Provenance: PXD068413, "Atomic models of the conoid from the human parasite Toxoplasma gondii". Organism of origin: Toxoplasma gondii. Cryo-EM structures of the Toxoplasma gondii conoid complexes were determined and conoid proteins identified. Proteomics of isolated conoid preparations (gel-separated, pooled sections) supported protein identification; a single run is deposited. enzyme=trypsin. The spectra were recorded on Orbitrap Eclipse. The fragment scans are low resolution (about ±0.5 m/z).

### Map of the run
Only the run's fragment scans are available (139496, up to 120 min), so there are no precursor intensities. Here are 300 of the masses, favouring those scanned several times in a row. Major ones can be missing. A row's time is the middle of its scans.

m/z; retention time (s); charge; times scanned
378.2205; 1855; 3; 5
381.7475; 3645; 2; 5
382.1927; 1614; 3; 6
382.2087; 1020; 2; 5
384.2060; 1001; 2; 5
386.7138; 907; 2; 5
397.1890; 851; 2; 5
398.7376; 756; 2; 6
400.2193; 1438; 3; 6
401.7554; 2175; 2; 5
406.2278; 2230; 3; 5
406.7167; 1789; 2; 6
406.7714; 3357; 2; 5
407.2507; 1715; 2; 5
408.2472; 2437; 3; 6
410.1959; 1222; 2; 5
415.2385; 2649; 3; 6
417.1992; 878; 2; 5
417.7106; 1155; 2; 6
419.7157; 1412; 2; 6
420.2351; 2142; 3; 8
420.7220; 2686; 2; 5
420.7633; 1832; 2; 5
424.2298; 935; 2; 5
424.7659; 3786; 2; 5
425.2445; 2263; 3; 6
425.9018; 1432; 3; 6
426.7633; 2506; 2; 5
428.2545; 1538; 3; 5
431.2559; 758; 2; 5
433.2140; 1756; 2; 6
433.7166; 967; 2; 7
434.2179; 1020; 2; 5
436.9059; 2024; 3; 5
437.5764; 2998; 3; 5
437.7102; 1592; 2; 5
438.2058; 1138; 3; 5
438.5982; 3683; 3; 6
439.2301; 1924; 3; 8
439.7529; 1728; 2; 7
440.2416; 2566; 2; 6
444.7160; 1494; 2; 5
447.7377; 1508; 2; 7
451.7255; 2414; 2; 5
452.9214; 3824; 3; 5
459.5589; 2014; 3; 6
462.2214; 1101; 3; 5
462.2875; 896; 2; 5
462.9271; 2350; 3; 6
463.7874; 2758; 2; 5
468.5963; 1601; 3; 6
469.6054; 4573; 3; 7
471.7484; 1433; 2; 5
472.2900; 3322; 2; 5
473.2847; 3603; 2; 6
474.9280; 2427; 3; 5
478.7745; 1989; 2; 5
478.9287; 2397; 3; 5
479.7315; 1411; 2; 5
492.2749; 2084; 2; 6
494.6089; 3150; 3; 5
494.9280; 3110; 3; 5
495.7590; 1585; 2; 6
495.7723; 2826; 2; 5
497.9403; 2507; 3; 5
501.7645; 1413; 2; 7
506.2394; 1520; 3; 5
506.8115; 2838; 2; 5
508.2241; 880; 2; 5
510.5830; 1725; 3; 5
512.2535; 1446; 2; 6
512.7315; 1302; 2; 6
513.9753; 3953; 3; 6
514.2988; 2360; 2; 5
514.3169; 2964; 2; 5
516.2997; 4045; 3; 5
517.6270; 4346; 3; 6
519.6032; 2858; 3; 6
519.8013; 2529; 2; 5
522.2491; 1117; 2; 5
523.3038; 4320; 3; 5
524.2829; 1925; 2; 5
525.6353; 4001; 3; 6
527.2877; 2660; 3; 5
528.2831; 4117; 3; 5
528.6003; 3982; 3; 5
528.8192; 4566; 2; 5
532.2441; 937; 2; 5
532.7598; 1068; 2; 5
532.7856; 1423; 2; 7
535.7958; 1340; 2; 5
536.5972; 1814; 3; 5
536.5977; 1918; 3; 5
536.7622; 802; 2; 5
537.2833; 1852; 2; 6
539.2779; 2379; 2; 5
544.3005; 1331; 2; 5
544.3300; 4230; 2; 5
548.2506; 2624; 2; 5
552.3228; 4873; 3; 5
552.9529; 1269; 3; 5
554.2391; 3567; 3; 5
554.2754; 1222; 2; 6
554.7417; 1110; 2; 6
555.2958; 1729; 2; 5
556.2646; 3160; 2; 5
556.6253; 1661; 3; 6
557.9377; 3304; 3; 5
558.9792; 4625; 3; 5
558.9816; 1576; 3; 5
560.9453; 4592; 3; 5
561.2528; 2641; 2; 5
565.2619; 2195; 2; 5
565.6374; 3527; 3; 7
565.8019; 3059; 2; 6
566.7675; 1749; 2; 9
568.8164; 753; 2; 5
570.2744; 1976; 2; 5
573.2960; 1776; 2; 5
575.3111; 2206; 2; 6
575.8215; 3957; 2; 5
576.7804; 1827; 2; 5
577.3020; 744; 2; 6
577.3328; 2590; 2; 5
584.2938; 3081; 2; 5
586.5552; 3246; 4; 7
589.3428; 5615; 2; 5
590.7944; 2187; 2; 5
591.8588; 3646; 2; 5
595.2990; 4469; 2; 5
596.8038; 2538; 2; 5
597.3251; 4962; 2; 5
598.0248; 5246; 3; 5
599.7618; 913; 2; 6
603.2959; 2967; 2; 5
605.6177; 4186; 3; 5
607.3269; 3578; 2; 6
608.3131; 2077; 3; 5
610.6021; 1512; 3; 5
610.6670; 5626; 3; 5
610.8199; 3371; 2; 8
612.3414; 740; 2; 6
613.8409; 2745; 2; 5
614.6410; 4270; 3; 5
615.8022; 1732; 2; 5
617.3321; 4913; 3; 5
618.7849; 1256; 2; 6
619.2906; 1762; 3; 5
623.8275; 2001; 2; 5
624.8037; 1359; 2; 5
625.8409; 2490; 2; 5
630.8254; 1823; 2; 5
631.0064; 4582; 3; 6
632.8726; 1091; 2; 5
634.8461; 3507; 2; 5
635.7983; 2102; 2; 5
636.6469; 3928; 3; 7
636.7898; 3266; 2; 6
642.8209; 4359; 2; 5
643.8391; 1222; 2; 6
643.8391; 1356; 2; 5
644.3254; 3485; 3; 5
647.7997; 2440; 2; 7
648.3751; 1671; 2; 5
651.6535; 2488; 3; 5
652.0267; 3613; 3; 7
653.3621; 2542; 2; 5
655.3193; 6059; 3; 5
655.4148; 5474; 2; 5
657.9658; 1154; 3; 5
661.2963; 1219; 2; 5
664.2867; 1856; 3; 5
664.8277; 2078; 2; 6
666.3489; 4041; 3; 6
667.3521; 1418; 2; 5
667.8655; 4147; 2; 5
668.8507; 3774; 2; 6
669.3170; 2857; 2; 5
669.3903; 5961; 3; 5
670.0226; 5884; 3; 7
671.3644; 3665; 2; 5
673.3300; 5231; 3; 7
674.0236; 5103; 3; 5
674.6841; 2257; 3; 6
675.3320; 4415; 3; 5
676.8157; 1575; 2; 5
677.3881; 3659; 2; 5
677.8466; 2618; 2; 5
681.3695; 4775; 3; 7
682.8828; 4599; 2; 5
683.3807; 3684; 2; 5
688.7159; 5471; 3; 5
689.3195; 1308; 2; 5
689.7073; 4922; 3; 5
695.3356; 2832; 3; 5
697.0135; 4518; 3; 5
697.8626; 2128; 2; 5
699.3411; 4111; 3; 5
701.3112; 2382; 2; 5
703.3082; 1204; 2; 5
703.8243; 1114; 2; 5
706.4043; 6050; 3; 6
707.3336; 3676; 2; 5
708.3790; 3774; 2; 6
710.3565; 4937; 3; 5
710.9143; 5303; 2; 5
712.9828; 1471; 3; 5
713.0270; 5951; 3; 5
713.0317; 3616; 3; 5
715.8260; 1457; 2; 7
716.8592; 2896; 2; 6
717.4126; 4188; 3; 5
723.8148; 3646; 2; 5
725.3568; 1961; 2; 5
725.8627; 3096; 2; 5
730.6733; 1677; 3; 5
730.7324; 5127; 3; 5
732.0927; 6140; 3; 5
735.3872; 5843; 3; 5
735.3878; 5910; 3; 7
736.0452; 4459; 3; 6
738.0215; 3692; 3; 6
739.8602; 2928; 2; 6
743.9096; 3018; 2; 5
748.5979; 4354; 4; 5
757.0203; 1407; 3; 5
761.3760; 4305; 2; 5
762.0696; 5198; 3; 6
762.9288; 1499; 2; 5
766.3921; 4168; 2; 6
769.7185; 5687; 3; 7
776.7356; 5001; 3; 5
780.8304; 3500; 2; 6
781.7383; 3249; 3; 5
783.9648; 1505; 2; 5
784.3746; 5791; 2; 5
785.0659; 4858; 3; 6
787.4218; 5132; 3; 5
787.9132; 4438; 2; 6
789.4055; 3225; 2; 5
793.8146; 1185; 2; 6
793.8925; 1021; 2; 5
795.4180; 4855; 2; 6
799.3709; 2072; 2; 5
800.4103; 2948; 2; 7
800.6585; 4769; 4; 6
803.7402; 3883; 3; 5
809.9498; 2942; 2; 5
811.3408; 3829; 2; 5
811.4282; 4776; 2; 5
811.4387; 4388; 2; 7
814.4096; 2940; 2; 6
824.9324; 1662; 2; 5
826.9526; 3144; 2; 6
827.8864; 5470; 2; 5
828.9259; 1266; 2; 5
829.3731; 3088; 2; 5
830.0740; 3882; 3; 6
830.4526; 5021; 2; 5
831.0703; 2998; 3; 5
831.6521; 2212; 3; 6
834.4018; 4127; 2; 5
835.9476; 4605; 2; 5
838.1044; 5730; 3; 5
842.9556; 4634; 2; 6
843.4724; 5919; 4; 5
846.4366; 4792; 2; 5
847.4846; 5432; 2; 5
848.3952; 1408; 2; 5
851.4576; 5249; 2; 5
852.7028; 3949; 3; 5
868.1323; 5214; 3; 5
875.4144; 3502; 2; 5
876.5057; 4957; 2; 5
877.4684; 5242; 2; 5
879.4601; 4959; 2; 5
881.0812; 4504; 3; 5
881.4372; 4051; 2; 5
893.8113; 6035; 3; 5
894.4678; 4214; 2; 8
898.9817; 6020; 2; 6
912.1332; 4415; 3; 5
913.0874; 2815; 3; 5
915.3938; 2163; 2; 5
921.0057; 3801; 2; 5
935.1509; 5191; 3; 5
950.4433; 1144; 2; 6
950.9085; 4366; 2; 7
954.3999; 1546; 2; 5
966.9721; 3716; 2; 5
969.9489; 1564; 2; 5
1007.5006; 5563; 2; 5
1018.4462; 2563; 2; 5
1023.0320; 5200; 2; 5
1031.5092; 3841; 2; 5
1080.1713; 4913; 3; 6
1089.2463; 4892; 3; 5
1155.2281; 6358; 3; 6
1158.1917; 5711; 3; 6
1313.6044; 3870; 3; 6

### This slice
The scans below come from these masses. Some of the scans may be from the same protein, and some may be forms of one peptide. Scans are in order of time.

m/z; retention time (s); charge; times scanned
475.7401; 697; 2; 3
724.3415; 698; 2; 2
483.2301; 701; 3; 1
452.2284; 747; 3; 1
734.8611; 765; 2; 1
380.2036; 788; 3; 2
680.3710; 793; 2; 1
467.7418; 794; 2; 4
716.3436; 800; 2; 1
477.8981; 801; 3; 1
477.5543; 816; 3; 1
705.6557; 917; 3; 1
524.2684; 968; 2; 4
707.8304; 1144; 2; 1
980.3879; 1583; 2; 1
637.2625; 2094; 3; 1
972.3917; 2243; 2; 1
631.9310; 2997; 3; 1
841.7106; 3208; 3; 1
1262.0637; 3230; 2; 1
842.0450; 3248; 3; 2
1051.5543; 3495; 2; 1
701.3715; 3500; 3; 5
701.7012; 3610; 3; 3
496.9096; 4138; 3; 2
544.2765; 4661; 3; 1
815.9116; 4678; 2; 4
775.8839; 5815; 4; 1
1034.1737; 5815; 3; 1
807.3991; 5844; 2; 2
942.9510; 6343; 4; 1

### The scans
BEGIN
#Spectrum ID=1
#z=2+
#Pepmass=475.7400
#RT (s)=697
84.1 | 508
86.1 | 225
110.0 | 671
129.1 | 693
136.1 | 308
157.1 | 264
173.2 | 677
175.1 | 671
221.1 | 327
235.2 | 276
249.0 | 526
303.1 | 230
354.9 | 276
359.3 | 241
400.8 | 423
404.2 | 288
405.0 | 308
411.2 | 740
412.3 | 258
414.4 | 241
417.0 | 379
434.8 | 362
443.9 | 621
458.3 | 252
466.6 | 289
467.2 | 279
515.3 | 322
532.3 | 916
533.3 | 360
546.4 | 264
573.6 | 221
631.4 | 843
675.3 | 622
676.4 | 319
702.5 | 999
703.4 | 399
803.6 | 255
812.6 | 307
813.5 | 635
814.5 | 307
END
Hits:
* M[+15.9949]TAVQTQR [0.99]
From: Uncharacterized protein (TGRH88_050710, A0A7J6JX58)
Marked peaks: 175.1 y1, 303.1 y2, 404.2 y3, 532.3 y4, 631.4 y5, 702.5 y6, 803.6 y7, 249.0 b2, 157.1 y1-H2O, 221.1 a2, 466.6 parent-H2O(2+), 533.3 y4 iso1, 703.4 y6 iso1

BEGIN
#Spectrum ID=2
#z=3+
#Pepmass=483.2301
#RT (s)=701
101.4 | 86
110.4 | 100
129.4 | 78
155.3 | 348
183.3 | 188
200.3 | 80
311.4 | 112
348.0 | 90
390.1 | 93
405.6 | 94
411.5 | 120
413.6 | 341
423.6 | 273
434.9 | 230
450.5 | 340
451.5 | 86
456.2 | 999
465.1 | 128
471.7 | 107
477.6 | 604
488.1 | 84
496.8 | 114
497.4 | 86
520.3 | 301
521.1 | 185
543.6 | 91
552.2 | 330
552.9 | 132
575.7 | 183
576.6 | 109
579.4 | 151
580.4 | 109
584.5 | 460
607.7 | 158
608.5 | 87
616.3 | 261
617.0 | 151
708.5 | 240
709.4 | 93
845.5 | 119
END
Hits:
* QAQQM[+15.9949]HEEFRK [0.99]
From: Uncharacterized protein (TGRH88_050710, A0A7J6JX58)
Marked peaks: 450.5 y3, 579.4 y4, 708.5 y5, 845.5 y6, 423.6 y6(2+), 496.8 y7(2+), 456.2 b4, 477.6 parent-H2O(3+), 451.5 y3 iso1, 709.4 y5 iso1

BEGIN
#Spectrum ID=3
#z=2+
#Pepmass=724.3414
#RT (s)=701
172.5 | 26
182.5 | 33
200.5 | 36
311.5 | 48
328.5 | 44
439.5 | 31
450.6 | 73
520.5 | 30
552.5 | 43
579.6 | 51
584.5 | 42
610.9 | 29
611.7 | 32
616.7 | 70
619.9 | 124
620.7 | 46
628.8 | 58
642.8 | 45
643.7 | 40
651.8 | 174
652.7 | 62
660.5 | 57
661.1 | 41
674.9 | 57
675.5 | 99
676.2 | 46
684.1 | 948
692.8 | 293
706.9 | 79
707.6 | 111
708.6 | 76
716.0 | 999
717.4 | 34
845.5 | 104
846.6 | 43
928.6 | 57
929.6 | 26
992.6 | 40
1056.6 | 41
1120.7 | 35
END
The same neutral mass as scan 2, in a different charge state and at about the same time. The peaks in common include scan 2's y3, y4 and y6.
Hits:
* QAQQM[+15.9949]HEEFRK [0.99]
From: Uncharacterized protein (TGRH88_050710, A0A7J6JX58)
Marked peaks: 450.6 y3, 579.6 y4, 845.5 y6, 992.6 y7, 1120.7 y8, 660.5 y10(2+), 200.5 b2, 328.5 b3, 182.5 b2-H2O, 311.5 b3-NH3, 439.5 b4-NH3, 172.5 a2, 846.6 y6 iso1

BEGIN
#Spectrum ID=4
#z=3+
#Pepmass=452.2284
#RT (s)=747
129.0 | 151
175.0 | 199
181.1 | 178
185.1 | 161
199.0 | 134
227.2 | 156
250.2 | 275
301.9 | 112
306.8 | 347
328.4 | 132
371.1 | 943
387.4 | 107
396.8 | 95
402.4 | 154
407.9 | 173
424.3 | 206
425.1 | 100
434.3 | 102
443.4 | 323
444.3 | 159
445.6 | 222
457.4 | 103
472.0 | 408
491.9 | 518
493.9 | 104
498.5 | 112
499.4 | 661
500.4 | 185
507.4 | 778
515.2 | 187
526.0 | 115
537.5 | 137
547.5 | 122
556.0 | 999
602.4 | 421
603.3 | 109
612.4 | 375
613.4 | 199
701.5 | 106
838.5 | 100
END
Hits:
* EDPAGRDDPVRK [0.99]
From: Uncharacterized protein (TGRH88_050710, A0A7J6JX58)
Marked peaks: 402.4 y3, 499.4 y4, 250.2 y4(2+), 443.4 y7(2+), 472.0 y8(2+), 507.4 y9(2+), 556.0 y10(2+), 129.0 y1-H2O, 371.1 b7(2+) or y10(3+), 500.4 y4 iso1

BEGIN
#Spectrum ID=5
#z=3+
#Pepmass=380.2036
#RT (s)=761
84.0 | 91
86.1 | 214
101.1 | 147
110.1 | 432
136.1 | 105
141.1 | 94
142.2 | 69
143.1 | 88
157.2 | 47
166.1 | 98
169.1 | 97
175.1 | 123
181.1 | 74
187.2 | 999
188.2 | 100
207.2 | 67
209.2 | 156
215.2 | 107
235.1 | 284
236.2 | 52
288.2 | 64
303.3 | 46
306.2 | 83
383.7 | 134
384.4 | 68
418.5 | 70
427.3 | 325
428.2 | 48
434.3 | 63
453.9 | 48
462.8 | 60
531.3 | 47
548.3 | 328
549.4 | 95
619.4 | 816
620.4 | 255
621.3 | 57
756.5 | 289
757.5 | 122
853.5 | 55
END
Hits:
* TLAPHANSTAR [0.99]
From: Uncharacterized protein (TGRH88_050710, A0A7J6JX58)
Marked peaks: 175.1 y1, 434.3 y4, 548.3 y5, 619.4 y6, 756.5 y7, 853.5 y8, 427.3 y8(2+), 462.8 y9(2+), 215.2 b2, 157.2 y1-H2O, 531.3 y5-NH3, 418.5 y8-H2O(2+), 453.9 y9-H2O(2+), 187.2 a2, 86.1 Imm-L/I, 110.1 Imm-H, 549.4 y5 iso1, 620.4 y6 iso1, 757.5 y7 iso1

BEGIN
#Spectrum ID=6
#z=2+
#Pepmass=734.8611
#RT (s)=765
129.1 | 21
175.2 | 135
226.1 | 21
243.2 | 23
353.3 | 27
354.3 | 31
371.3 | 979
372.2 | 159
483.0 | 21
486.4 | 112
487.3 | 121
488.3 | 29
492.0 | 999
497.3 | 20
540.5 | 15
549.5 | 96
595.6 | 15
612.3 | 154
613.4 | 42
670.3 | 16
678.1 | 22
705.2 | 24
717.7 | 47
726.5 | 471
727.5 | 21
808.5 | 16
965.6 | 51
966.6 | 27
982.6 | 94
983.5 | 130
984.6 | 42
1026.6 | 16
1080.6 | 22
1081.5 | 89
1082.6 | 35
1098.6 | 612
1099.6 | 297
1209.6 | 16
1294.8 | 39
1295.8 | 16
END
Hits:
* NKEDPAGRDDPVR [0.99]
From: Uncharacterized protein (TGRH88_050710, A0A7J6JX58)
Marked peaks: 175.2 y1, 371.3 y3, 486.4 y4, 982.6 y9, 492.0 y9(2+), 549.5 y10(2+), 678.1 y12(2+), 243.2 b2, 372.2 b3, 487.3 b4, 983.5 b9, 1098.6 b10, 1294.8 b12, 353.3 y3-H2O, 483.0 y9-H2O(2+), 1209.6 y11-NH3, 226.1 b2-NH3, 1081.5 b10-NH3, 488.3 b4 iso1, 984.6 b9 iso1, 1082.6 b10-NH3 iso1, 1099.6 b10 iso1, 1295.8 b12 iso1

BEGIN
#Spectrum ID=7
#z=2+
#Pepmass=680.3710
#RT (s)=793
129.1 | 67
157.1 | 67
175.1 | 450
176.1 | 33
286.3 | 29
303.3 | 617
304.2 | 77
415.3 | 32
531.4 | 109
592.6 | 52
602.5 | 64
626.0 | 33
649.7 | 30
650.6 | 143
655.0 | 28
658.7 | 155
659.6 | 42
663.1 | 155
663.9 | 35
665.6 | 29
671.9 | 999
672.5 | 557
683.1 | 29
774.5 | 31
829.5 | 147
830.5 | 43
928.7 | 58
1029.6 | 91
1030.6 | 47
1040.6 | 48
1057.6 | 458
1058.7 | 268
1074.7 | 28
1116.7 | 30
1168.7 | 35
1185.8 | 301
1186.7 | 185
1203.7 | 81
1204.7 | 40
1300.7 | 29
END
Hits:
* RSTQLNEVEKR [0.99]
From: Uncharacterized protein (TGRH88_050710, A0A7J6JX58)
Marked peaks: 175.1 y1, 303.3 y2, 531.4 y4, 774.5 y6, 1116.7 y9, 1203.7 y10, 602.5 y10(2+), 829.5 b7, 928.7 b8, 1057.6 b9, 1185.8 b10, 157.1 y1-H2O, 286.3 y2-NH3, 1040.6 b9-NH3, 1168.7 b10-NH3, 129.1 a1, 1029.6 a9, 671.9 parent-H2O(2+), 830.5 b7 iso1, 1058.7 b9 iso1, 1186.7 b10 iso1, 1204.7 y10 iso1

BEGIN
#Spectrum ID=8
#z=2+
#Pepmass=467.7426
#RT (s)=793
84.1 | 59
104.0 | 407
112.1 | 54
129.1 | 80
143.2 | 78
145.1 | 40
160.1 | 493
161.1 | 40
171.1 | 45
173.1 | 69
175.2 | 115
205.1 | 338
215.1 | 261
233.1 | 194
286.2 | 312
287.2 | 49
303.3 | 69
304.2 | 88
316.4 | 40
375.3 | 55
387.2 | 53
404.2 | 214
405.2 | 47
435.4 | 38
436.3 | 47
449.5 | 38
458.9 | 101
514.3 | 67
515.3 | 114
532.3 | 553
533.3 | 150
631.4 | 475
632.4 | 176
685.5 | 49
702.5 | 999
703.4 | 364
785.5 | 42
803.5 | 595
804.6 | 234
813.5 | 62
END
Compared with scan 1, the neutral mass is about 15.99 Da lighter. The peaks in common include scan 1's y1, y2, y3, y4, y5, y6 and y7. Moved by the same mass: that scan's b2 to 233.1.
Hits:
* MTAVQTQR [0.99]
From: Uncharacterized protein (TGRH88_050710, A0A7J6JX58)
Marked peaks: 175.2 y1, 303.3 y2, 404.2 y3, 532.3 y4, 631.4 y5, 316.4 y5(2+), 702.5 y6, 803.5 y7, 233.1 b2, 304.2 b3, 387.2 y3-NH3, 515.3 y4-NH3, 685.5 y6-NH3, 785.5 y7-H2O, 215.1 b2-H2O, 286.2 b3-H2O, 205.1 a2, 375.3 a4, 458.9 parent-H2O(2+), 405.2 y3 iso1, 533.3 y4 iso1, 703.4 y6 iso1, 804.6 y7 iso1

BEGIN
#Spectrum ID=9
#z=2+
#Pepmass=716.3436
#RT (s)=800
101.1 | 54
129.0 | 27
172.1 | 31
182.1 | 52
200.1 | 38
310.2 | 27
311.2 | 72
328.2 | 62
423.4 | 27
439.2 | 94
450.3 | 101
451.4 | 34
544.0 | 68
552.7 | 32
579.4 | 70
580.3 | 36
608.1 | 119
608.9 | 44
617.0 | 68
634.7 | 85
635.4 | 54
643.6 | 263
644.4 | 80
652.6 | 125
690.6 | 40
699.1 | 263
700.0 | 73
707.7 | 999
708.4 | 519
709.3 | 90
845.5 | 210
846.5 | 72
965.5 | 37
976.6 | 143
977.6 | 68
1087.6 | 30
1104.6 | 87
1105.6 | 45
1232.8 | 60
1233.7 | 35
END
Relative to scan 3, the neutral mass is about 16.00 Da lighter. Recurring here: that scan's b2, b3, y3, y4 and y6. Moved by the same mass, divided by the ion's charge: scan 3's y7 to 976.6, y8 to 1104.6, y10(2+) to 652.6.
Hits:
* QAQQMHEEFRK [0.99]
From: Uncharacterized protein (TGRH88_050710, A0A7J6JX58)
Marked peaks: 450.3 y3, 579.4 y4, 708.4 y5, 845.5 y6, 423.4 y6(2+), 976.6 y7, 1104.6 y8, 1232.8 y9, 617.0 y9(2+), 652.6 y10(2+), 200.1 b2, 328.2 b3, 690.6 y5-H2O, 1087.6 y8-NH3, 544.0 y8-H2O(2+), 608.1 y9-H2O(2+), 182.1 b2-H2O, 310.2 b3-H2O, 311.2 b3-NH3, 439.2 b4-NH3, 965.5 b8-NH3, 101.1 a1, 172.1 a2, 643.6 b10(2+) or y10-H2O(2+), 707.7 parent-H2O(2+), 451.4 y3 iso1, 709.3 y5 iso1, 846.5 y6 iso1, 977.6 y7 iso1, 1105.6 y8 iso1, 1233.7 y9 iso1

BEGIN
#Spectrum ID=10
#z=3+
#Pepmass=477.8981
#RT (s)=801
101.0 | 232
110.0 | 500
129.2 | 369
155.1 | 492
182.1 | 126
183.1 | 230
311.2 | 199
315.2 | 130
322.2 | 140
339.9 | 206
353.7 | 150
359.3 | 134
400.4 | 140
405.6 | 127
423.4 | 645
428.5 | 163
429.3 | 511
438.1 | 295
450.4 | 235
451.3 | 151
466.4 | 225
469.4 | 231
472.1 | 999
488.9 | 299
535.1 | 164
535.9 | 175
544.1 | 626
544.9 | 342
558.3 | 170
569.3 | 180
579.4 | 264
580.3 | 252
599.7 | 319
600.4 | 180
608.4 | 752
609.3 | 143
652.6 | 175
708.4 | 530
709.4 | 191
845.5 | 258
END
Same neutral mass as scan 9, in a different charge state and at about the same time. The peaks in common include that scan's y3, y4, y5, y6, y6(2+) and y10(2+).
Hits:
* QAQQMHEEFRK [0.99]
From: Uncharacterized protein (TGRH88_050710, A0A7J6JX58)
Marked peaks: 450.4 y3, 579.4 y4, 708.4 y5, 845.5 y6, 423.4 y6(2+), 488.9 y7(2+), 652.6 y10(2+), 129.2 y1-H2O, 182.1 b2-H2O, 183.1 b2-NH3, 311.2 b3-NH3, 569.3 b5-H2O, 353.7 b6-H2O(2+), 101.0 a1 or b2(2+), 472.1 parent-H2O(3+), 110.0 Imm-H, 709.4 y5 iso1

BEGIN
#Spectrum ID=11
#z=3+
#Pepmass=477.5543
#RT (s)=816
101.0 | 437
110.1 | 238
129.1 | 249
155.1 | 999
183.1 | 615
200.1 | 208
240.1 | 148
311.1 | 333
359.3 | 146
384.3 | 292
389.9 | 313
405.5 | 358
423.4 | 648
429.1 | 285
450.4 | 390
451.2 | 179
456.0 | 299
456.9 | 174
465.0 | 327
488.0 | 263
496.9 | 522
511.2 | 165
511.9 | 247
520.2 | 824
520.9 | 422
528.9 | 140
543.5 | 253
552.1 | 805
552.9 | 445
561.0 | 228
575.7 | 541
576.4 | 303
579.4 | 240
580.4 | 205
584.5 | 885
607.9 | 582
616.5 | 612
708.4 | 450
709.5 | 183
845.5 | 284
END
Compared with scan 3, the neutral mass is about 17.03 Da lighter. Recurring here: that scan's y3, y4 and y6. Shifted by that mass: that scan's b2 to 183.1, b3 to 311.1.
Hits:
* [-17.0265]-QAQQM[+15.9949]HEEFRK [0.99]
From: Uncharacterized protein (TGRH88_050710, A0A7J6JX58)
Marked peaks: 450.4 y3, 579.4 y4, 708.4 y5, 845.5 y6, 423.4 y6(2+), 496.9 y7(2+), 561.0 y8(2+), 183.1 b2, 311.1 b3, 429.1 b10(3+), 129.1 y1-H2O, 488.0 y7-H2O(2+), 155.1 a2, 110.1 Imm-H, 709.5 y5 iso1

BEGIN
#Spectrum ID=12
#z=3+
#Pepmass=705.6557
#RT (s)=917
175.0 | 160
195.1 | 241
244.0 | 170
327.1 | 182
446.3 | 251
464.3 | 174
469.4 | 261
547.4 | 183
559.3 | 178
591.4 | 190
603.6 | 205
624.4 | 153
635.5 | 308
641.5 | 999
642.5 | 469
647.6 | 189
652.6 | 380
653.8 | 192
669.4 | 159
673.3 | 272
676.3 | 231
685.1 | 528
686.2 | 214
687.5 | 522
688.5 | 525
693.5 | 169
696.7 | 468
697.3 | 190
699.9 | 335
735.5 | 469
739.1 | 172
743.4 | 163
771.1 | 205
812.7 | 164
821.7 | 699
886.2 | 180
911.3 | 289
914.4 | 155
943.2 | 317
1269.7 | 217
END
Hits:
* ETGGETATVASEGM[+15.9949]GSRTETK [0.90]
From: Uncharacterized protein (TGRH88_050710, A0A7J6JX58)
Marked peaks: 1269.7 y12, 635.5 y12(2+), 685.1 y13(2+), 735.5 y14(2+), 771.1 y15(2+), 821.7 y16(2+), 886.2 y17(2+), 914.4 y18(2+), 943.2 y19(2+), 669.4 b14(2+), 327.1 b4-H2O, 547.4 y10-H2O(2+) or a6, 699.9 parent-H2O(3+)

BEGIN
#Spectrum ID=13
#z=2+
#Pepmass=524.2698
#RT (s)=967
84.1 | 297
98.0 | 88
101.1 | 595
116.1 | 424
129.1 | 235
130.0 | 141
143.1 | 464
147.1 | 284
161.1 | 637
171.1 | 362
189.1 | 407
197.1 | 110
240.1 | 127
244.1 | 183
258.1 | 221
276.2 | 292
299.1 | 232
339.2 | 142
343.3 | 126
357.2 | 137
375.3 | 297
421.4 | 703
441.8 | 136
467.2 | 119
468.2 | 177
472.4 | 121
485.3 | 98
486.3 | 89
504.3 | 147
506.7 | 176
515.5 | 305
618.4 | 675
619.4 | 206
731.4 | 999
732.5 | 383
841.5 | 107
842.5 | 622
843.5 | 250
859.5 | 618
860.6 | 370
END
Hits:
* STQLNEVEK [0.99]
From: Uncharacterized protein (TGRH88_050710, A0A7J6JX58)
Marked peaks: 147.1 y1, 276.2 y2, 375.3 y3, 504.3 y4, 618.4 y5, 731.4 y6, 859.5 y7, 189.1 b2, 129.1 y1-H2O, 258.1 y2-H2O, 841.5 y7-H2O, 842.5 y7-NH3, 171.1 b2-H2O, 299.1 b3-H2O, 161.1 a2, 357.2 y3-H2O or y6-H2O(2+), 515.5 parent-H2O(2+), 619.4 y5 iso1, 732.5 y6 iso1, 843.5 y7-NH3 iso1, 860.6 y7 iso1

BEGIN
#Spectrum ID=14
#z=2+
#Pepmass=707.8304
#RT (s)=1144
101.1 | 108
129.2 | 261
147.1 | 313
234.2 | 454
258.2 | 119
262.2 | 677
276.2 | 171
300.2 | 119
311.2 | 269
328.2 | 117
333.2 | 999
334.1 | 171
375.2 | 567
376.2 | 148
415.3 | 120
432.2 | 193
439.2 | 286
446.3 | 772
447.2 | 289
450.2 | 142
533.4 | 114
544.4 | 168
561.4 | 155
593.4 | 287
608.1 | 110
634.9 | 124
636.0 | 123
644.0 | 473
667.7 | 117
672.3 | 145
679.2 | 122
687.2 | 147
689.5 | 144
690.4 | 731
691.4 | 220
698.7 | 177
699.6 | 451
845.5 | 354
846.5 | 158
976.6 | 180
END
Against scan 11, the neutral mass is about 15.99 Da lighter. Recurring here: scan 11's b3, y3 and y6.
Hits:
* [-17.0265]-QAQQMHEEFRK [0.99]
From: Uncharacterized protein (TGRH88_050710, A0A7J6JX58)
Marked peaks: 147.1 y1, 450.2 y3, 845.5 y6, 976.6 y7, 311.2 b3, 439.2 b4, 634.9 b10(2+), 129.2 y1-H2O, 561.4 y4-H2O, 698.7 parent-H2O(2+), 846.5 y6 iso1

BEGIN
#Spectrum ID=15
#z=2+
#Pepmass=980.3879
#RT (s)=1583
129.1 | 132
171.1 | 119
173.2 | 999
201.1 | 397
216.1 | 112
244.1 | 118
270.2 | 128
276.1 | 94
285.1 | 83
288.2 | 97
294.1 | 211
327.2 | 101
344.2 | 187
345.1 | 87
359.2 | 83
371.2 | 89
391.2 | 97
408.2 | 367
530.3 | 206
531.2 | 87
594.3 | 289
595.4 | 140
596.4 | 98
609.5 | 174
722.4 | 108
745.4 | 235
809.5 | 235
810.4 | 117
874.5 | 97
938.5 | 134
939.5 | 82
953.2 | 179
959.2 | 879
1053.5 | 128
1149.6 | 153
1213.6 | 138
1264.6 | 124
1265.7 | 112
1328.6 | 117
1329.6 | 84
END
Hits:
* TVSTNEDC[+57.0215]DESQWNM[+15.9949]K [0.99]
From: Uncharacterized protein (TGRH88_050710, A0A7J6JX58)
Marked peaks: 294.1 y2, 408.2 y3, 594.3 y4, 722.4 y5, 809.5 y6, 938.5 y7, 1053.5 y8, 1213.6 y9, 1328.6 y10, 201.1 b2, 288.2 b3, 129.1 y1-H2O, 391.2 y3-NH3, 270.2 b3-H2O, 371.2 b4-H2O, 173.2 a2, 595.4 y4 iso1, 810.4 y6 iso1, 939.5 y7 iso1, 1329.6 y10 iso1

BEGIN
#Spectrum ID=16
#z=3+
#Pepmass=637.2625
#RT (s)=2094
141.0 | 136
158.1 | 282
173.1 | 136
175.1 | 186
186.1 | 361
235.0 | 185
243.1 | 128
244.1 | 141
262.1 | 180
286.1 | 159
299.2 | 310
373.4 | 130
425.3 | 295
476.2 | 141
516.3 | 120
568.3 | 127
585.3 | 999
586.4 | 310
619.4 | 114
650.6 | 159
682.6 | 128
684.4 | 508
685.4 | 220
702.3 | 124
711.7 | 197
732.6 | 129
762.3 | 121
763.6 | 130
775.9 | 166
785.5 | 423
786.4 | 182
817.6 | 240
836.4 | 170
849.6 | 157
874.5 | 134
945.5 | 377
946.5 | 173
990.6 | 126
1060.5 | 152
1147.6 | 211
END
Hits:
* NALETSM[+15.9949]SDC[+57.0215]TVC[+57.0215]YSR [0.99]
From: Uncharacterized protein (TGRH88_050710, A0A7J6JX58)
Marked peaks: 175.1 y1, 262.1 y2, 425.3 y3, 585.3 y4, 684.4 y5, 785.5 y6, 945.5 y7, 1060.5 y8, 1147.6 y9, 186.1 b2, 299.2 b3, 568.3 y4-NH3, 158.1 a2 or y1-NH3, 586.4 y4 iso1, 685.4 y5 iso1, 786.4 y6 iso1, 946.5 y7 iso1

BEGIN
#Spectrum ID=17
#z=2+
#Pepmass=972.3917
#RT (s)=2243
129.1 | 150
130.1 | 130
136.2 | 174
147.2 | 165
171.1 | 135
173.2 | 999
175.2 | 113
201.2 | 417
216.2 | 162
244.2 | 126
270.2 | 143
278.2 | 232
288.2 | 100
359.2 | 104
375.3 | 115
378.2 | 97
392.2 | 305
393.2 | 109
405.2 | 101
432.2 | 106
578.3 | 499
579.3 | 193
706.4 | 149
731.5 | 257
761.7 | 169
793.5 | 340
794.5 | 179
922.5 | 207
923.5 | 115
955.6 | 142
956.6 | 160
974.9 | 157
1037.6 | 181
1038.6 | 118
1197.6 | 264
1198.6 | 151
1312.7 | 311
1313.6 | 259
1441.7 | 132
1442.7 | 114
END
Relative to scan 15, the neutral mass is about 15.99 Da lighter. The peaks in common include scan 15's b2 and b3. Moved by the same mass: that scan's y2 to 278.2, y3 to 392.2, y4 to 578.3, y5 to 706.4, y6 to 793.5.
Hits:
* TVSTNEDC[+57.0215]DESQWNMK [0.99]
From: Uncharacterized protein (TGRH88_050710, A0A7J6JX58)
Marked peaks: 147.2 y1, 278.2 y2, 392.2 y3, 578.3 y4, 706.4 y5, 793.5 y6, 922.5 y7, 1037.6 y8, 1197.6 y9, 1312.7 y10, 1441.7 y11, 201.2 b2, 288.2 b3, 129.1 y1-H2O, 375.3 y3-NH3, 270.2 b3-H2O, 173.2 a2, 393.2 y3 iso1, 579.3 y4 iso1, 794.5 y6 iso1, 923.5 y7 iso1, 1038.6 y8 iso1, 1198.6 y9 iso1, 1313.6 y10 iso1, 1442.7 y11 iso1

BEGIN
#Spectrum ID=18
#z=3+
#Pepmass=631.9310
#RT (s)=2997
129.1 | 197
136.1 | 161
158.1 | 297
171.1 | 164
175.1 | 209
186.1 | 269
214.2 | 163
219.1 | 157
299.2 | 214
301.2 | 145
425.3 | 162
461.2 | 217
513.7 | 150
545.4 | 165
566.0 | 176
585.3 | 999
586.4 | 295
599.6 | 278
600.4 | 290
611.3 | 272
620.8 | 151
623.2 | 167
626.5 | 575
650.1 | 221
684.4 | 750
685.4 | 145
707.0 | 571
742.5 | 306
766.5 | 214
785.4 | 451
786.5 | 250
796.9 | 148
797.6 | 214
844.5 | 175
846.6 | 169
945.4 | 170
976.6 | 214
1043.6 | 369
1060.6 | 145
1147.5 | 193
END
Relative to scan 16, this peptide measures about 15.99 Da lighter. The peaks in common include that scan's y1, y3, y4, y5, y6, y7, y8 and y9.
Hits:
* NALETSMSDC[+57.0215]TVC[+57.0215]YSR [0.99]
From: Uncharacterized protein (TGRH88_050710, A0A7J6JX58)
Marked peaks: 175.1 y1, 425.3 y3, 585.3 y4, 684.4 y5, 785.4 y6, 945.4 y7, 1060.6 y8, 1147.5 y9, 186.1 b2, 299.2 b3, 158.1 a2 or y1-NH3, 136.1 Imm-Y, 586.4 y4 iso1, 685.4 y5 iso1, 786.5 y6 iso1

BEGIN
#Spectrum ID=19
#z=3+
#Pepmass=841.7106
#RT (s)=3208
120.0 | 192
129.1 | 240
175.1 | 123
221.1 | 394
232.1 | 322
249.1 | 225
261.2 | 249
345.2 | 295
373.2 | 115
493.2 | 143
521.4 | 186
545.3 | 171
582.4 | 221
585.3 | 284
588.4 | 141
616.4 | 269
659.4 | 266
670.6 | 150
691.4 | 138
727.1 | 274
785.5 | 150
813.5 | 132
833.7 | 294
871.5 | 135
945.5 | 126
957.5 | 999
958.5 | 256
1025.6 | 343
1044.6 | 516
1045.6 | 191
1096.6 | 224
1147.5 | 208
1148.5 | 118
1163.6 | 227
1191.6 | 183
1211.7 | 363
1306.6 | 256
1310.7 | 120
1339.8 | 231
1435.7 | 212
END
Relative to scan 16, this peptide measures about 613.34 Da heavier. Recurring here: that scan's y1, y4, y6, y7 and y9.
Hits:
* TAEAIKNALETSM[+15.9949]SDC[+57.0215]TVC[+57.0215]YSR [0.90]
From: Uncharacterized protein (TGRH88_050710, A0A7J6JX58)
Marked peaks: 175.1 y1, 585.3 y4, 785.5 y6, 945.5 y7, 1147.5 y9, 691.4 y11(2+), 1211.7 y21(2+), 373.2 b4, 521.4 b10(2+), 345.2 a4, 1148.5 y9 iso1

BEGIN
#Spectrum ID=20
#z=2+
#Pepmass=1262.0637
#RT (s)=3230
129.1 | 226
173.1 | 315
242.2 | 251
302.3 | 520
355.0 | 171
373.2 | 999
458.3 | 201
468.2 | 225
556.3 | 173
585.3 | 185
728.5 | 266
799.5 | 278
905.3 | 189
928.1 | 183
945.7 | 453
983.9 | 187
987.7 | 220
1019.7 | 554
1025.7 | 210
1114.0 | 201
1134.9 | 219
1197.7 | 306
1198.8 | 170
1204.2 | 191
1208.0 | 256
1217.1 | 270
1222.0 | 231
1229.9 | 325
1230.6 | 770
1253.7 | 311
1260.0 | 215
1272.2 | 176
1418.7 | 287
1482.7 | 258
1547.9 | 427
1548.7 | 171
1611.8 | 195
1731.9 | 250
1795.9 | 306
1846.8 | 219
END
Same neutral mass as scan 19, at another charge and at about the same time. Recurring here: that scan's b4, y4 and y7.
Hits:
* TAEAIKNALETSM[+15.9949]SDC[+57.0215]TVC[+57.0215]YSR [0.99]
From: Uncharacterized protein (TGRH88_050710, A0A7J6JX58)
Marked peaks: 585.3 y4, 945.7 y7, 1482.7 y12, 1611.8 y13, 1795.9 y15, 1019.7 y17(2+), 173.1 b2, 302.3 b3, 373.2 b4, 728.5 b7, 799.5 b8, 1229.9 b12, 468.2 b5-H2O, 458.3 a5

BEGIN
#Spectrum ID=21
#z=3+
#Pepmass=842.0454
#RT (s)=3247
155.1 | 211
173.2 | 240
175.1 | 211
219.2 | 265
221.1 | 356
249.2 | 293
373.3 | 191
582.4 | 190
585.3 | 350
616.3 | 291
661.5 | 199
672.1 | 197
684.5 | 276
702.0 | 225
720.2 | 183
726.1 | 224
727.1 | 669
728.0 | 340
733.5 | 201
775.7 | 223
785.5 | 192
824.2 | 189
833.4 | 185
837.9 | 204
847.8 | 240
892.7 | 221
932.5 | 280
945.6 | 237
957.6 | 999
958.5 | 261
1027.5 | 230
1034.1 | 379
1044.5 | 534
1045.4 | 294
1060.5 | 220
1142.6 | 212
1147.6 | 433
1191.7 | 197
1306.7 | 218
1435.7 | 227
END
Hits:
* TAEAIKNALETSM[+15.9949]SDC[+57.0215]TVC[+57.0215]YSR via the M+1 peak [0.99]
From: Uncharacterized protein (TGRH88_050710, A0A7J6JX58)
Marked peaks: 175.1 y1, 585.3 y4, 684.5 y5, 785.5 y6, 945.6 y7, 1060.5 y8, 1147.6 y9, 173.2 b2, 373.3 b4, 1142.6 b11, 155.1 b2-H2O

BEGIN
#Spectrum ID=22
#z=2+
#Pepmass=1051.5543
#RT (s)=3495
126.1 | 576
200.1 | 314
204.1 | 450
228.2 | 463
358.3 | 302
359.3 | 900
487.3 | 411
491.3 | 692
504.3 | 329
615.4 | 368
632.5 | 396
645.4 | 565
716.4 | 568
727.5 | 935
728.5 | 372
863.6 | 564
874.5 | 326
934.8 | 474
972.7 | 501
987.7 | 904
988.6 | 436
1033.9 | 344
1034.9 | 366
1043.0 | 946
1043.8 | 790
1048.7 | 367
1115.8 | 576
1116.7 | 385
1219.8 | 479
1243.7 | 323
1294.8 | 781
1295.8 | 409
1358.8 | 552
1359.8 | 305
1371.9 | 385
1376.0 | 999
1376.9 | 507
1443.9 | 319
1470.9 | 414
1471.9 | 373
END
Hits:
* VQDRLDFLQQQVQQQTK [0.99]
From: Uncharacterized protein (TGRH88_050710, A0A7J6JX58)
Marked peaks: 504.3 y4, 632.5 y5, 987.7 y8, 1115.8 y9, 1376.0 y11, 228.2 b2, 727.5 b6, 874.5 b7, 1243.7 b10, 1371.9 b11, 1470.9 b12, 1043.0 parent-H2O(2+), 728.5 b6 iso1, 988.6 y8 iso1, 1116.7 y9 iso1, 1376.9 y11 iso1, 1471.9 b12 iso1

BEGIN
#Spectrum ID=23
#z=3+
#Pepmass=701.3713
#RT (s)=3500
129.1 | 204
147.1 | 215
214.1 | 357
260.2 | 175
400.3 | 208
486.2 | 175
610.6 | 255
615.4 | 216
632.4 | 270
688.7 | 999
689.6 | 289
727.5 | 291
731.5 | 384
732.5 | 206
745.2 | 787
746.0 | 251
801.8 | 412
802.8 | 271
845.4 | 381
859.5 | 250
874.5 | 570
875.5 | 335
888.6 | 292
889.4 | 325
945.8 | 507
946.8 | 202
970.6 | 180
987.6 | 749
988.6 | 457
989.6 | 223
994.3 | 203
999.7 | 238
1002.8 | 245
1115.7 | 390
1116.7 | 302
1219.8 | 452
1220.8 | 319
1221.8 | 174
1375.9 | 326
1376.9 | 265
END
Same neutral mass as scan 22, at another charge and at about the same time. Shared peaks include scan 22's b6, b7, y5 and y11.
Hits:
* VQDRLDFLQQQVQQQTK [0.99]
From: Uncharacterized protein (TGRH88_050710, A0A7J6JX58)
Marked peaks: 147.1 y1, 632.4 y5, 731.5 y6, 859.5 y7, 1375.9 y11, 688.7 y11(2+), 727.5 b6, 874.5 b7, 129.1 y1-H2O, 970.6 y8-NH3 or b8-NH3, 987.6 y8 or b8, 1115.7 y9 or b9, 732.5 y6 iso1, 875.5 b7 iso1, 1376.9 y11 iso1

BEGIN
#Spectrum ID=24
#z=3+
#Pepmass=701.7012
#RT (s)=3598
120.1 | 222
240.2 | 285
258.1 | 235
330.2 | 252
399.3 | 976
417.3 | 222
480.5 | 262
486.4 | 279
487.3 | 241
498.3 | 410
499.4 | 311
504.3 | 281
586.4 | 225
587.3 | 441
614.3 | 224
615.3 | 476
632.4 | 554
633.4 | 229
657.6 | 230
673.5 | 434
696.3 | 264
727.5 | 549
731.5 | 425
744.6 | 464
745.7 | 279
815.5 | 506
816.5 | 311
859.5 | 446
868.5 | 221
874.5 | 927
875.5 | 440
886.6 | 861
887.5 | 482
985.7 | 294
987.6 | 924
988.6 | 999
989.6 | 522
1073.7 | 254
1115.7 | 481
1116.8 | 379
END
Compared with scan 22, the neutral mass is about 0.99 Da heavier. Shared peaks include scan 22's b6, b7, y4 and y5.
Hits:
* VQDRLDFLQQ[+0.9840]QVQQQTK [0.80]
* VQDRLDFLQQQ[+0.9840]VQQQTK [0.10]
From: Uncharacterized protein (TGRH88_050710, A0A7J6JX58)
Marked peaks for the first candidate: 504.3 y4, 632.4 y5, 731.5 y6, 859.5 y7, 988.6 y8, 615.3 y10(2+), 727.5 b6, 874.5 b7, 987.6 b8, 1115.7 b9, 120.1 Imm-F, 633.4 y5 iso1, 875.5 b7 iso1, 989.6 y8 iso1, 1116.8 b9 iso1

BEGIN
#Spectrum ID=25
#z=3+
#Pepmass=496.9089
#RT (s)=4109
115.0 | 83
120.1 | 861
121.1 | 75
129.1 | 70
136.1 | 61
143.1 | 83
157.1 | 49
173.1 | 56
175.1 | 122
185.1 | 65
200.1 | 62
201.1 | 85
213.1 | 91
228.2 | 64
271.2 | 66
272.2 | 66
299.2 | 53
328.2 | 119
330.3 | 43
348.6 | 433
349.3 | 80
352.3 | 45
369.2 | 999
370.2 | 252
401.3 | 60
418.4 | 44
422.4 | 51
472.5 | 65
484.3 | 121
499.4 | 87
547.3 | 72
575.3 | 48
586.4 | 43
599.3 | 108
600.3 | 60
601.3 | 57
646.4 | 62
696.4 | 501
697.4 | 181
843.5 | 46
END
Hits:
* AAGVAEFFPDDPPR [0.99]
From: Uncharacterized protein (TGRH88_050710, A0A7J6JX58)
Marked peaks: 175.1 y1, 272.2 y2, 369.2 y3, 185.1 y3(2+), 484.3 y4, 599.3 y5, 696.4 y6, 348.6 y6(2+), 843.5 y7, 422.4 y7(2+), 143.1 b2, 200.1 b3, 299.2 b4, 499.4 b6, 646.4 b7, 157.1 y1-H2O, 115.0 a2, 120.1 Imm-F, 697.4 y6 iso1

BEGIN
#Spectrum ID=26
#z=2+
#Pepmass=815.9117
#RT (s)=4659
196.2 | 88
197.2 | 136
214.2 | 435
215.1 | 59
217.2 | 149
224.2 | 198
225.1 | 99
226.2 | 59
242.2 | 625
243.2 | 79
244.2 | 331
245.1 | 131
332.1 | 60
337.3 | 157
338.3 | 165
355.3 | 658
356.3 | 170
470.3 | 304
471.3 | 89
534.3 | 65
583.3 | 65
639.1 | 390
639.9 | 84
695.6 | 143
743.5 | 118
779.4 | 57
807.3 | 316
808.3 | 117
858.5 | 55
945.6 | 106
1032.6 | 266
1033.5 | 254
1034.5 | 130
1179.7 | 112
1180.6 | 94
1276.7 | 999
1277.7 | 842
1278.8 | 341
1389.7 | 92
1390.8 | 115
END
Hits:
* QLLPFSSDC[+57.0215]LPEPK [0.99]
From: Uncharacterized protein (TGRH88_050710, A0A7J6JX58)
Marked peaks: 244.2 y2, 470.3 y4, 583.3 y5, 743.5 y6, 858.5 y7, 945.6 y8, 1032.6 y9, 1179.7 y10, 1276.7 y11, 639.1 y11(2+), 1389.7 y12, 695.6 y12(2+), 242.2 b2, 355.3 b3, 224.2 b2-H2O, 337.3 b3-H2O, 338.3 b3-NH3, 214.2 a2, 807.3 parent-H2O(2+), 471.3 y4 iso1, 1180.6 y10 iso1, 1277.7 y11 iso1

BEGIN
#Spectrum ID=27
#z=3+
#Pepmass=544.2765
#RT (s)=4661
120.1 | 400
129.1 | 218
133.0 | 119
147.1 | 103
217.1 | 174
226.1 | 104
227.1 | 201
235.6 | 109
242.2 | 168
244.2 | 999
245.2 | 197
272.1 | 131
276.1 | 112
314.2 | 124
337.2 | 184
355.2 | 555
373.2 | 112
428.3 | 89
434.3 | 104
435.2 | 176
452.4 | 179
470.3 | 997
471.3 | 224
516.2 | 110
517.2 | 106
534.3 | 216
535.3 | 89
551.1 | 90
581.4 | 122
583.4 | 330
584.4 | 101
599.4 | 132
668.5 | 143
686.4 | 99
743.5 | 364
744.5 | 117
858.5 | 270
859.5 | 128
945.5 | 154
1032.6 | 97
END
The same neutral mass as scan 26, at another charge and at about the same time. Shared peaks include that scan's b3, y2, y4, y5, y6, y7, y8 and y9.
Hits:
* QLLPFSSDC[+57.0215]LPEPK [0.99]
From: Uncharacterized protein (TGRH88_050710, A0A7J6JX58)
Marked peaks: 147.1 y1, 244.2 y2, 373.2 y3, 470.3 y4, 583.4 y5, 743.5 y6, 858.5 y7, 945.5 y8, 1032.6 y9, 242.2 b2, 355.2 b3, 452.4 b4, 599.4 b5, 686.4 b6, 129.1 y1-H2O, 337.2 b3-H2O, 434.3 b4-H2O, 668.5 b6-H2O, 581.4 b5-H2O or b10(2+), 120.1 Imm-F, 471.3 y4 iso1, 584.4 y5 iso1, 744.5 y6 iso1, 859.5 y7 iso1

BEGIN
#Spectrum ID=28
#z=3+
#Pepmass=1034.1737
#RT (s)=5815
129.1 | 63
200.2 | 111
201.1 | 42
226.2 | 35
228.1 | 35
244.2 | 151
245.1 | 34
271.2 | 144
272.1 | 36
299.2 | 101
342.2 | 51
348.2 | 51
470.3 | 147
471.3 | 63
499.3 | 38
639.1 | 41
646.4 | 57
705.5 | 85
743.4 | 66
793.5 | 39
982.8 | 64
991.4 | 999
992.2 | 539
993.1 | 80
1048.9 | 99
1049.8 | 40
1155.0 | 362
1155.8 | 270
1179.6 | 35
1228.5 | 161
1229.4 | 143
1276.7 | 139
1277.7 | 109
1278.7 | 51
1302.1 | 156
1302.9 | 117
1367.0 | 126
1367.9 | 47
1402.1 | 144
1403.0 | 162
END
Compared with scan 26, the neutral mass is about 1469.69 Da heavier. Shared peaks include scan 26's y2, y4, y6, y11 and y11(2+).
Hits:
* AAGVAEFFPDDPPRQLLPFSSDC[+57.0215]LPEPK [0.90]
From: Uncharacterized protein (TGRH88_050710, A0A7J6JX58)
Marked peaks: 244.2 y2, 470.3 y4, 743.4 y6, 1276.7 y11, 639.1 y11(2+), 991.4 y17(2+), 1048.9 y18(2+), 1155.0 y20(2+), 1228.5 y21(2+), 1302.1 y22(2+), 1402.1 y24(2+), 200.2 b3, 299.2 b4, 499.3 b6, 646.4 b7, 793.5 b8, 129.1 y1-H2O, 226.2 y2-H2O, 271.2 a4, 342.2 a5, 1277.7 y11 iso1

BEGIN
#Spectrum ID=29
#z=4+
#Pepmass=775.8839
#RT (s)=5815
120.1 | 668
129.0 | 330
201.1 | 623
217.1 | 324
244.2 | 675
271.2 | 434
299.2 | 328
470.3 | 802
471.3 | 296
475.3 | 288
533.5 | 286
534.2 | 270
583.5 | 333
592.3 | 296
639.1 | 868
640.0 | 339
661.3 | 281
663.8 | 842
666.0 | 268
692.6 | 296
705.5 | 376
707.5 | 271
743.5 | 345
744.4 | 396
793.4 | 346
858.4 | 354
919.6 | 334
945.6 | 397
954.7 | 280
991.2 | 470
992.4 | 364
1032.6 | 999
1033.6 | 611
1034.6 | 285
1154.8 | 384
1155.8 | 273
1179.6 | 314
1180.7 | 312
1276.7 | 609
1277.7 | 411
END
The same neutral mass as scan 28, at another charge and at about the same time. Recurring here: that scan's b8, y2, y4, y6, y11, y11(2+), y17(2+) and y20(2+).
Hits:
* AAGVAEFFPDDPPRQLLPFSSDC[+57.0215]LPEPK [0.90]
From: Uncharacterized protein (TGRH88_050710, A0A7J6JX58)
Marked peaks: 244.2 y2, 470.3 y4, 583.5 y5, 743.5 y6, 858.4 y7, 945.6 y8, 1032.6 y9, 1179.6 y10, 1276.7 y11, 639.1 y11(2+), 991.2 y17(2+), 661.3 y17(3+), 1154.8 y20(2+), 299.2 b4, 793.4 b8, 120.1 Imm-F, 471.3 y4 iso1, 1033.6 y9 iso1, 1277.7 y11 iso1

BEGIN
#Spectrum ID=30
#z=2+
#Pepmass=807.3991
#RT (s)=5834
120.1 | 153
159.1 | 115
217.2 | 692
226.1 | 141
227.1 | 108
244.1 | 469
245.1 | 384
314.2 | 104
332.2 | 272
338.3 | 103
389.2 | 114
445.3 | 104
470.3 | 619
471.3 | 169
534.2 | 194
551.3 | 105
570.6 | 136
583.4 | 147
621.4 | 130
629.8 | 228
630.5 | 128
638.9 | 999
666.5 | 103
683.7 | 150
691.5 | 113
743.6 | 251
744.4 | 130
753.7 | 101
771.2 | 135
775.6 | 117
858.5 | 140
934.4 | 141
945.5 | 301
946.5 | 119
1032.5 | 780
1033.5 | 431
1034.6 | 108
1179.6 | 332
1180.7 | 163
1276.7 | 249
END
Relative to scan 27, this peptide measures about 17.02 Da lighter. Shared peaks include that scan's y2, y4, y5, y6, y7, y8 and y9. Shifted by that mass: scan 27's b3 to 338.3.
Hits:
* [-17.0265]-QLLPFSSDC[+57.0215]LPEPK [0.99]
From: Uncharacterized protein (TGRH88_050710, A0A7J6JX58)
Marked peaks: 244.1 y2, 470.3 y4, 583.4 y5, 743.6 y6, 858.5 y7, 945.5 y8, 1032.5 y9, 1179.6 y10, 1276.7 y11, 638.9 y11(2+), 338.3 b3, 120.1 Imm-F, 471.3 y4 iso1, 744.4 y6 iso1, 946.5 y8 iso1, 1033.5 y9 iso1, 1180.7 y10 iso1

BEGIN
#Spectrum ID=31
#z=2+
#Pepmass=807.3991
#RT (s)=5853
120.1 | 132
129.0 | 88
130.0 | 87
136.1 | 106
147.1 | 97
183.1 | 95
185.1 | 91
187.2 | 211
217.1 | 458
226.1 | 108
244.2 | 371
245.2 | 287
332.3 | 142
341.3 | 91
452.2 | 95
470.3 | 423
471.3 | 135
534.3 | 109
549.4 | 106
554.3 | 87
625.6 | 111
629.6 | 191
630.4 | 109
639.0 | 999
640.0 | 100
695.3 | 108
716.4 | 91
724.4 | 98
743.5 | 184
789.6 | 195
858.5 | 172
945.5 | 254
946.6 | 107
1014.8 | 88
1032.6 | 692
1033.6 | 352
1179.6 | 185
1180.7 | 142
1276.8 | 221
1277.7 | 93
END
The same precursor as scan 30 and at about the same time. Shared peaks include that scan's y4, y6, y7, y8, y9, y10, y11 and y11(2+).
Hits:
* [-17.0265]-QLLPFSSDC[+57.0215]LPEPK [0.99]
From: Uncharacterized protein (TGRH88_050710, A0A7J6JX58)
Marked peaks: 147.1 y1, 244.2 y2, 470.3 y4, 743.5 y6, 858.5 y7, 945.5 y8, 1032.6 y9, 1179.6 y10, 1276.8 y11, 639.0 y11(2+), 120.1 Imm-F, 471.3 y4 iso1, 946.6 y8 iso1, 1033.6 y9 iso1, 1180.7 y10 iso1, 1277.7 y11 iso1

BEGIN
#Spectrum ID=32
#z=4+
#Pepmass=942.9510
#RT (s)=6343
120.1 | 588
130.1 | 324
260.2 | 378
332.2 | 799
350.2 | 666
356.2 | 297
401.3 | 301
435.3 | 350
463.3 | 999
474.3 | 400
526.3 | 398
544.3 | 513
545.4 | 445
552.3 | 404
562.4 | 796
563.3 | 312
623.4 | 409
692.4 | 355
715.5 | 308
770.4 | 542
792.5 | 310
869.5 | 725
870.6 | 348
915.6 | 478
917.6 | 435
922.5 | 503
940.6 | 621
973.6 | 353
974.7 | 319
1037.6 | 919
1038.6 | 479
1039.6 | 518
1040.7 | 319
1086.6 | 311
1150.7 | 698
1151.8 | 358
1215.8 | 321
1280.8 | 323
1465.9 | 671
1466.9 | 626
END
Hits:
* TTFIVPEEPVAM[+15.9949]VAVDDC[+57.0215]VTLGEEIDTEM[+15.9949]ADVLK [0.90]
From: Uncharacterized protein (TGRH88_050710, A0A7J6JX58)
Marked peaks: 260.2 y2, 474.3 y4, 545.4 y5, 692.4 y6, 922.5 y8, 1037.6 y9, 1150.7 y10, 350.2 b3, 463.3 b4, 562.4 b5, 917.6 b8, 332.2 b3-H2O, 544.3 b5-H2O, 770.4 b7-H2O, 1465.9 y13 or b27-H2O(2+), 120.1 Imm-F, 563.3 b5 iso1, 1038.6 y9 iso1, 1151.8 y10 iso1

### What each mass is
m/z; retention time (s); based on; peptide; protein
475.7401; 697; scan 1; M[+15.9949]TAVQTQR; Uncharacterized protein (A0A7J6JX58)
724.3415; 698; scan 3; QAQQM[+15.9949]HEEFRK; Uncharacterized protein (A0A7J6JX58)
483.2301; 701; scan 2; QAQQM[+15.9949]HEEFRK; Uncharacterized protein (A0A7J6JX58)
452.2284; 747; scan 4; EDPAGRDDPVRK; Uncharacterized protein (A0A7J6JX58)
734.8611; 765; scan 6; NKEDPAGRDDPVR; Uncharacterized protein (A0A7J6JX58)
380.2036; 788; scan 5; TLAPHANSTAR; Uncharacterized protein (A0A7J6JX58)
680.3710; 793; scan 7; RSTQLNEVEKR; Uncharacterized protein (A0A7J6JX58)
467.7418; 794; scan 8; MTAVQTQR; Uncharacterized protein (A0A7J6JX58)
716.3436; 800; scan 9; QAQQMHEEFRK; Uncharacterized protein (A0A7J6JX58)
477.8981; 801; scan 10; QAQQMHEEFRK; Uncharacterized protein (A0A7J6JX58)
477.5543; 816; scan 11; [-17.0265]-QAQQM[+15.9949]HEEFRK; Uncharacterized protein (A0A7J6JX58)
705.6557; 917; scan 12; ETGGETATVASEGM[+15.9949]GSRTETK; Uncharacterized protein (A0A7J6JX58)
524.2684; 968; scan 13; STQLNEVEK; Uncharacterized protein (A0A7J6JX58)
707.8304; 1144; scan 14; [-17.0265]-QAQQMHEEFRK; Uncharacterized protein (A0A7J6JX58)
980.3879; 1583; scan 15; TVSTNEDC[+57.0215]DESQWNM[+15.9949]K; Uncharacterized protein (A0A7J6JX58)
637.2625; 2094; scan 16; NALETSM[+15.9949]SDC[+57.0215]TVC[+57.0215]YSR; Uncharacterized protein (A0A7J6JX58)
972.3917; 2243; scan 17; TVSTNEDC[+57.0215]DESQWNMK; Uncharacterized protein (A0A7J6JX58)
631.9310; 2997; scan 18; NALETSMSDC[+57.0215]TVC[+57.0215]YSR; Uncharacterized protein (A0A7J6JX58)
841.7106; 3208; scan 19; TAEAIKNALETSM[+15.9949]SDC[+57.0215]TVC[+57.0215]YSR; Uncharacterized protein (A0A7J6JX58)
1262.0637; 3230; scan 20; TAEAIKNALETSM[+15.9949]SDC[+57.0215]TVC[+57.0215]YSR; Uncharacterized protein (A0A7J6JX58)
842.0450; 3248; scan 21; TAEAIKNALETSM[+15.9949]SDC[+57.0215]TVC[+57.0215]YSR via the M+1 peak; Uncharacterized protein (A0A7J6JX58)
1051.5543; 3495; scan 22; VQDRLDFLQQQVQQQTK; Uncharacterized protein (A0A7J6JX58)
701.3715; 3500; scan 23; VQDRLDFLQQQVQQQTK; Uncharacterized protein (A0A7J6JX58)
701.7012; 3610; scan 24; VQDRLDFLQQ[+0.9840]QVQQQTK (site uncertain); Uncharacterized protein (A0A7J6JX58)
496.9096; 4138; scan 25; AAGVAEFFPDDPPR; Uncharacterized protein (A0A7J6JX58)
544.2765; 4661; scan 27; QLLPFSSDC[+57.0215]LPEPK; Uncharacterized protein (A0A7J6JX58)
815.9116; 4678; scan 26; QLLPFSSDC[+57.0215]LPEPK; Uncharacterized protein (A0A7J6JX58)
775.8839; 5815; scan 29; AAGVAEFFPDDPPRQLLPFSSDC[+57.0215]LPEPK; Uncharacterized protein (A0A7J6JX58)
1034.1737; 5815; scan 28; AAGVAEFFPDDPPRQLLPFSSDC[+57.0215]LPEPK; Uncharacterized protein (A0A7J6JX58)
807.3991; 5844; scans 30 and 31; [-17.0265]-QLLPFSSDC[+57.0215]LPEPK; Uncharacterized protein (A0A7J6JX58)
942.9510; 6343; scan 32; TTFIVPEEPVAM[+15.9949]VAVDDC[+57.0215]VTLGEEIDTEM[+15.9949]ADVLK; Uncharacterized protein (A0A7J6JX58)

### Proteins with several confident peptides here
- Scans 1, 2, 3, 4, 5, 6, 7, 8, 9, 10, 11, 12, 13, 14, 15, 16, 17, 18, 19, 20, 21, 22, 23, 24, 25, 26, 27, 28, 29, 30, 31 and 32: 16 peptides of Uncharacterized protein (TGRH88_050710, A0A7J6JX58). These scans cover residues 3185-3205, 3219-3229, 3242-3255, 3261-3276, 3296-3312, 3323-3355, 3386-3455 and 3459-3469 of its 4497 residues.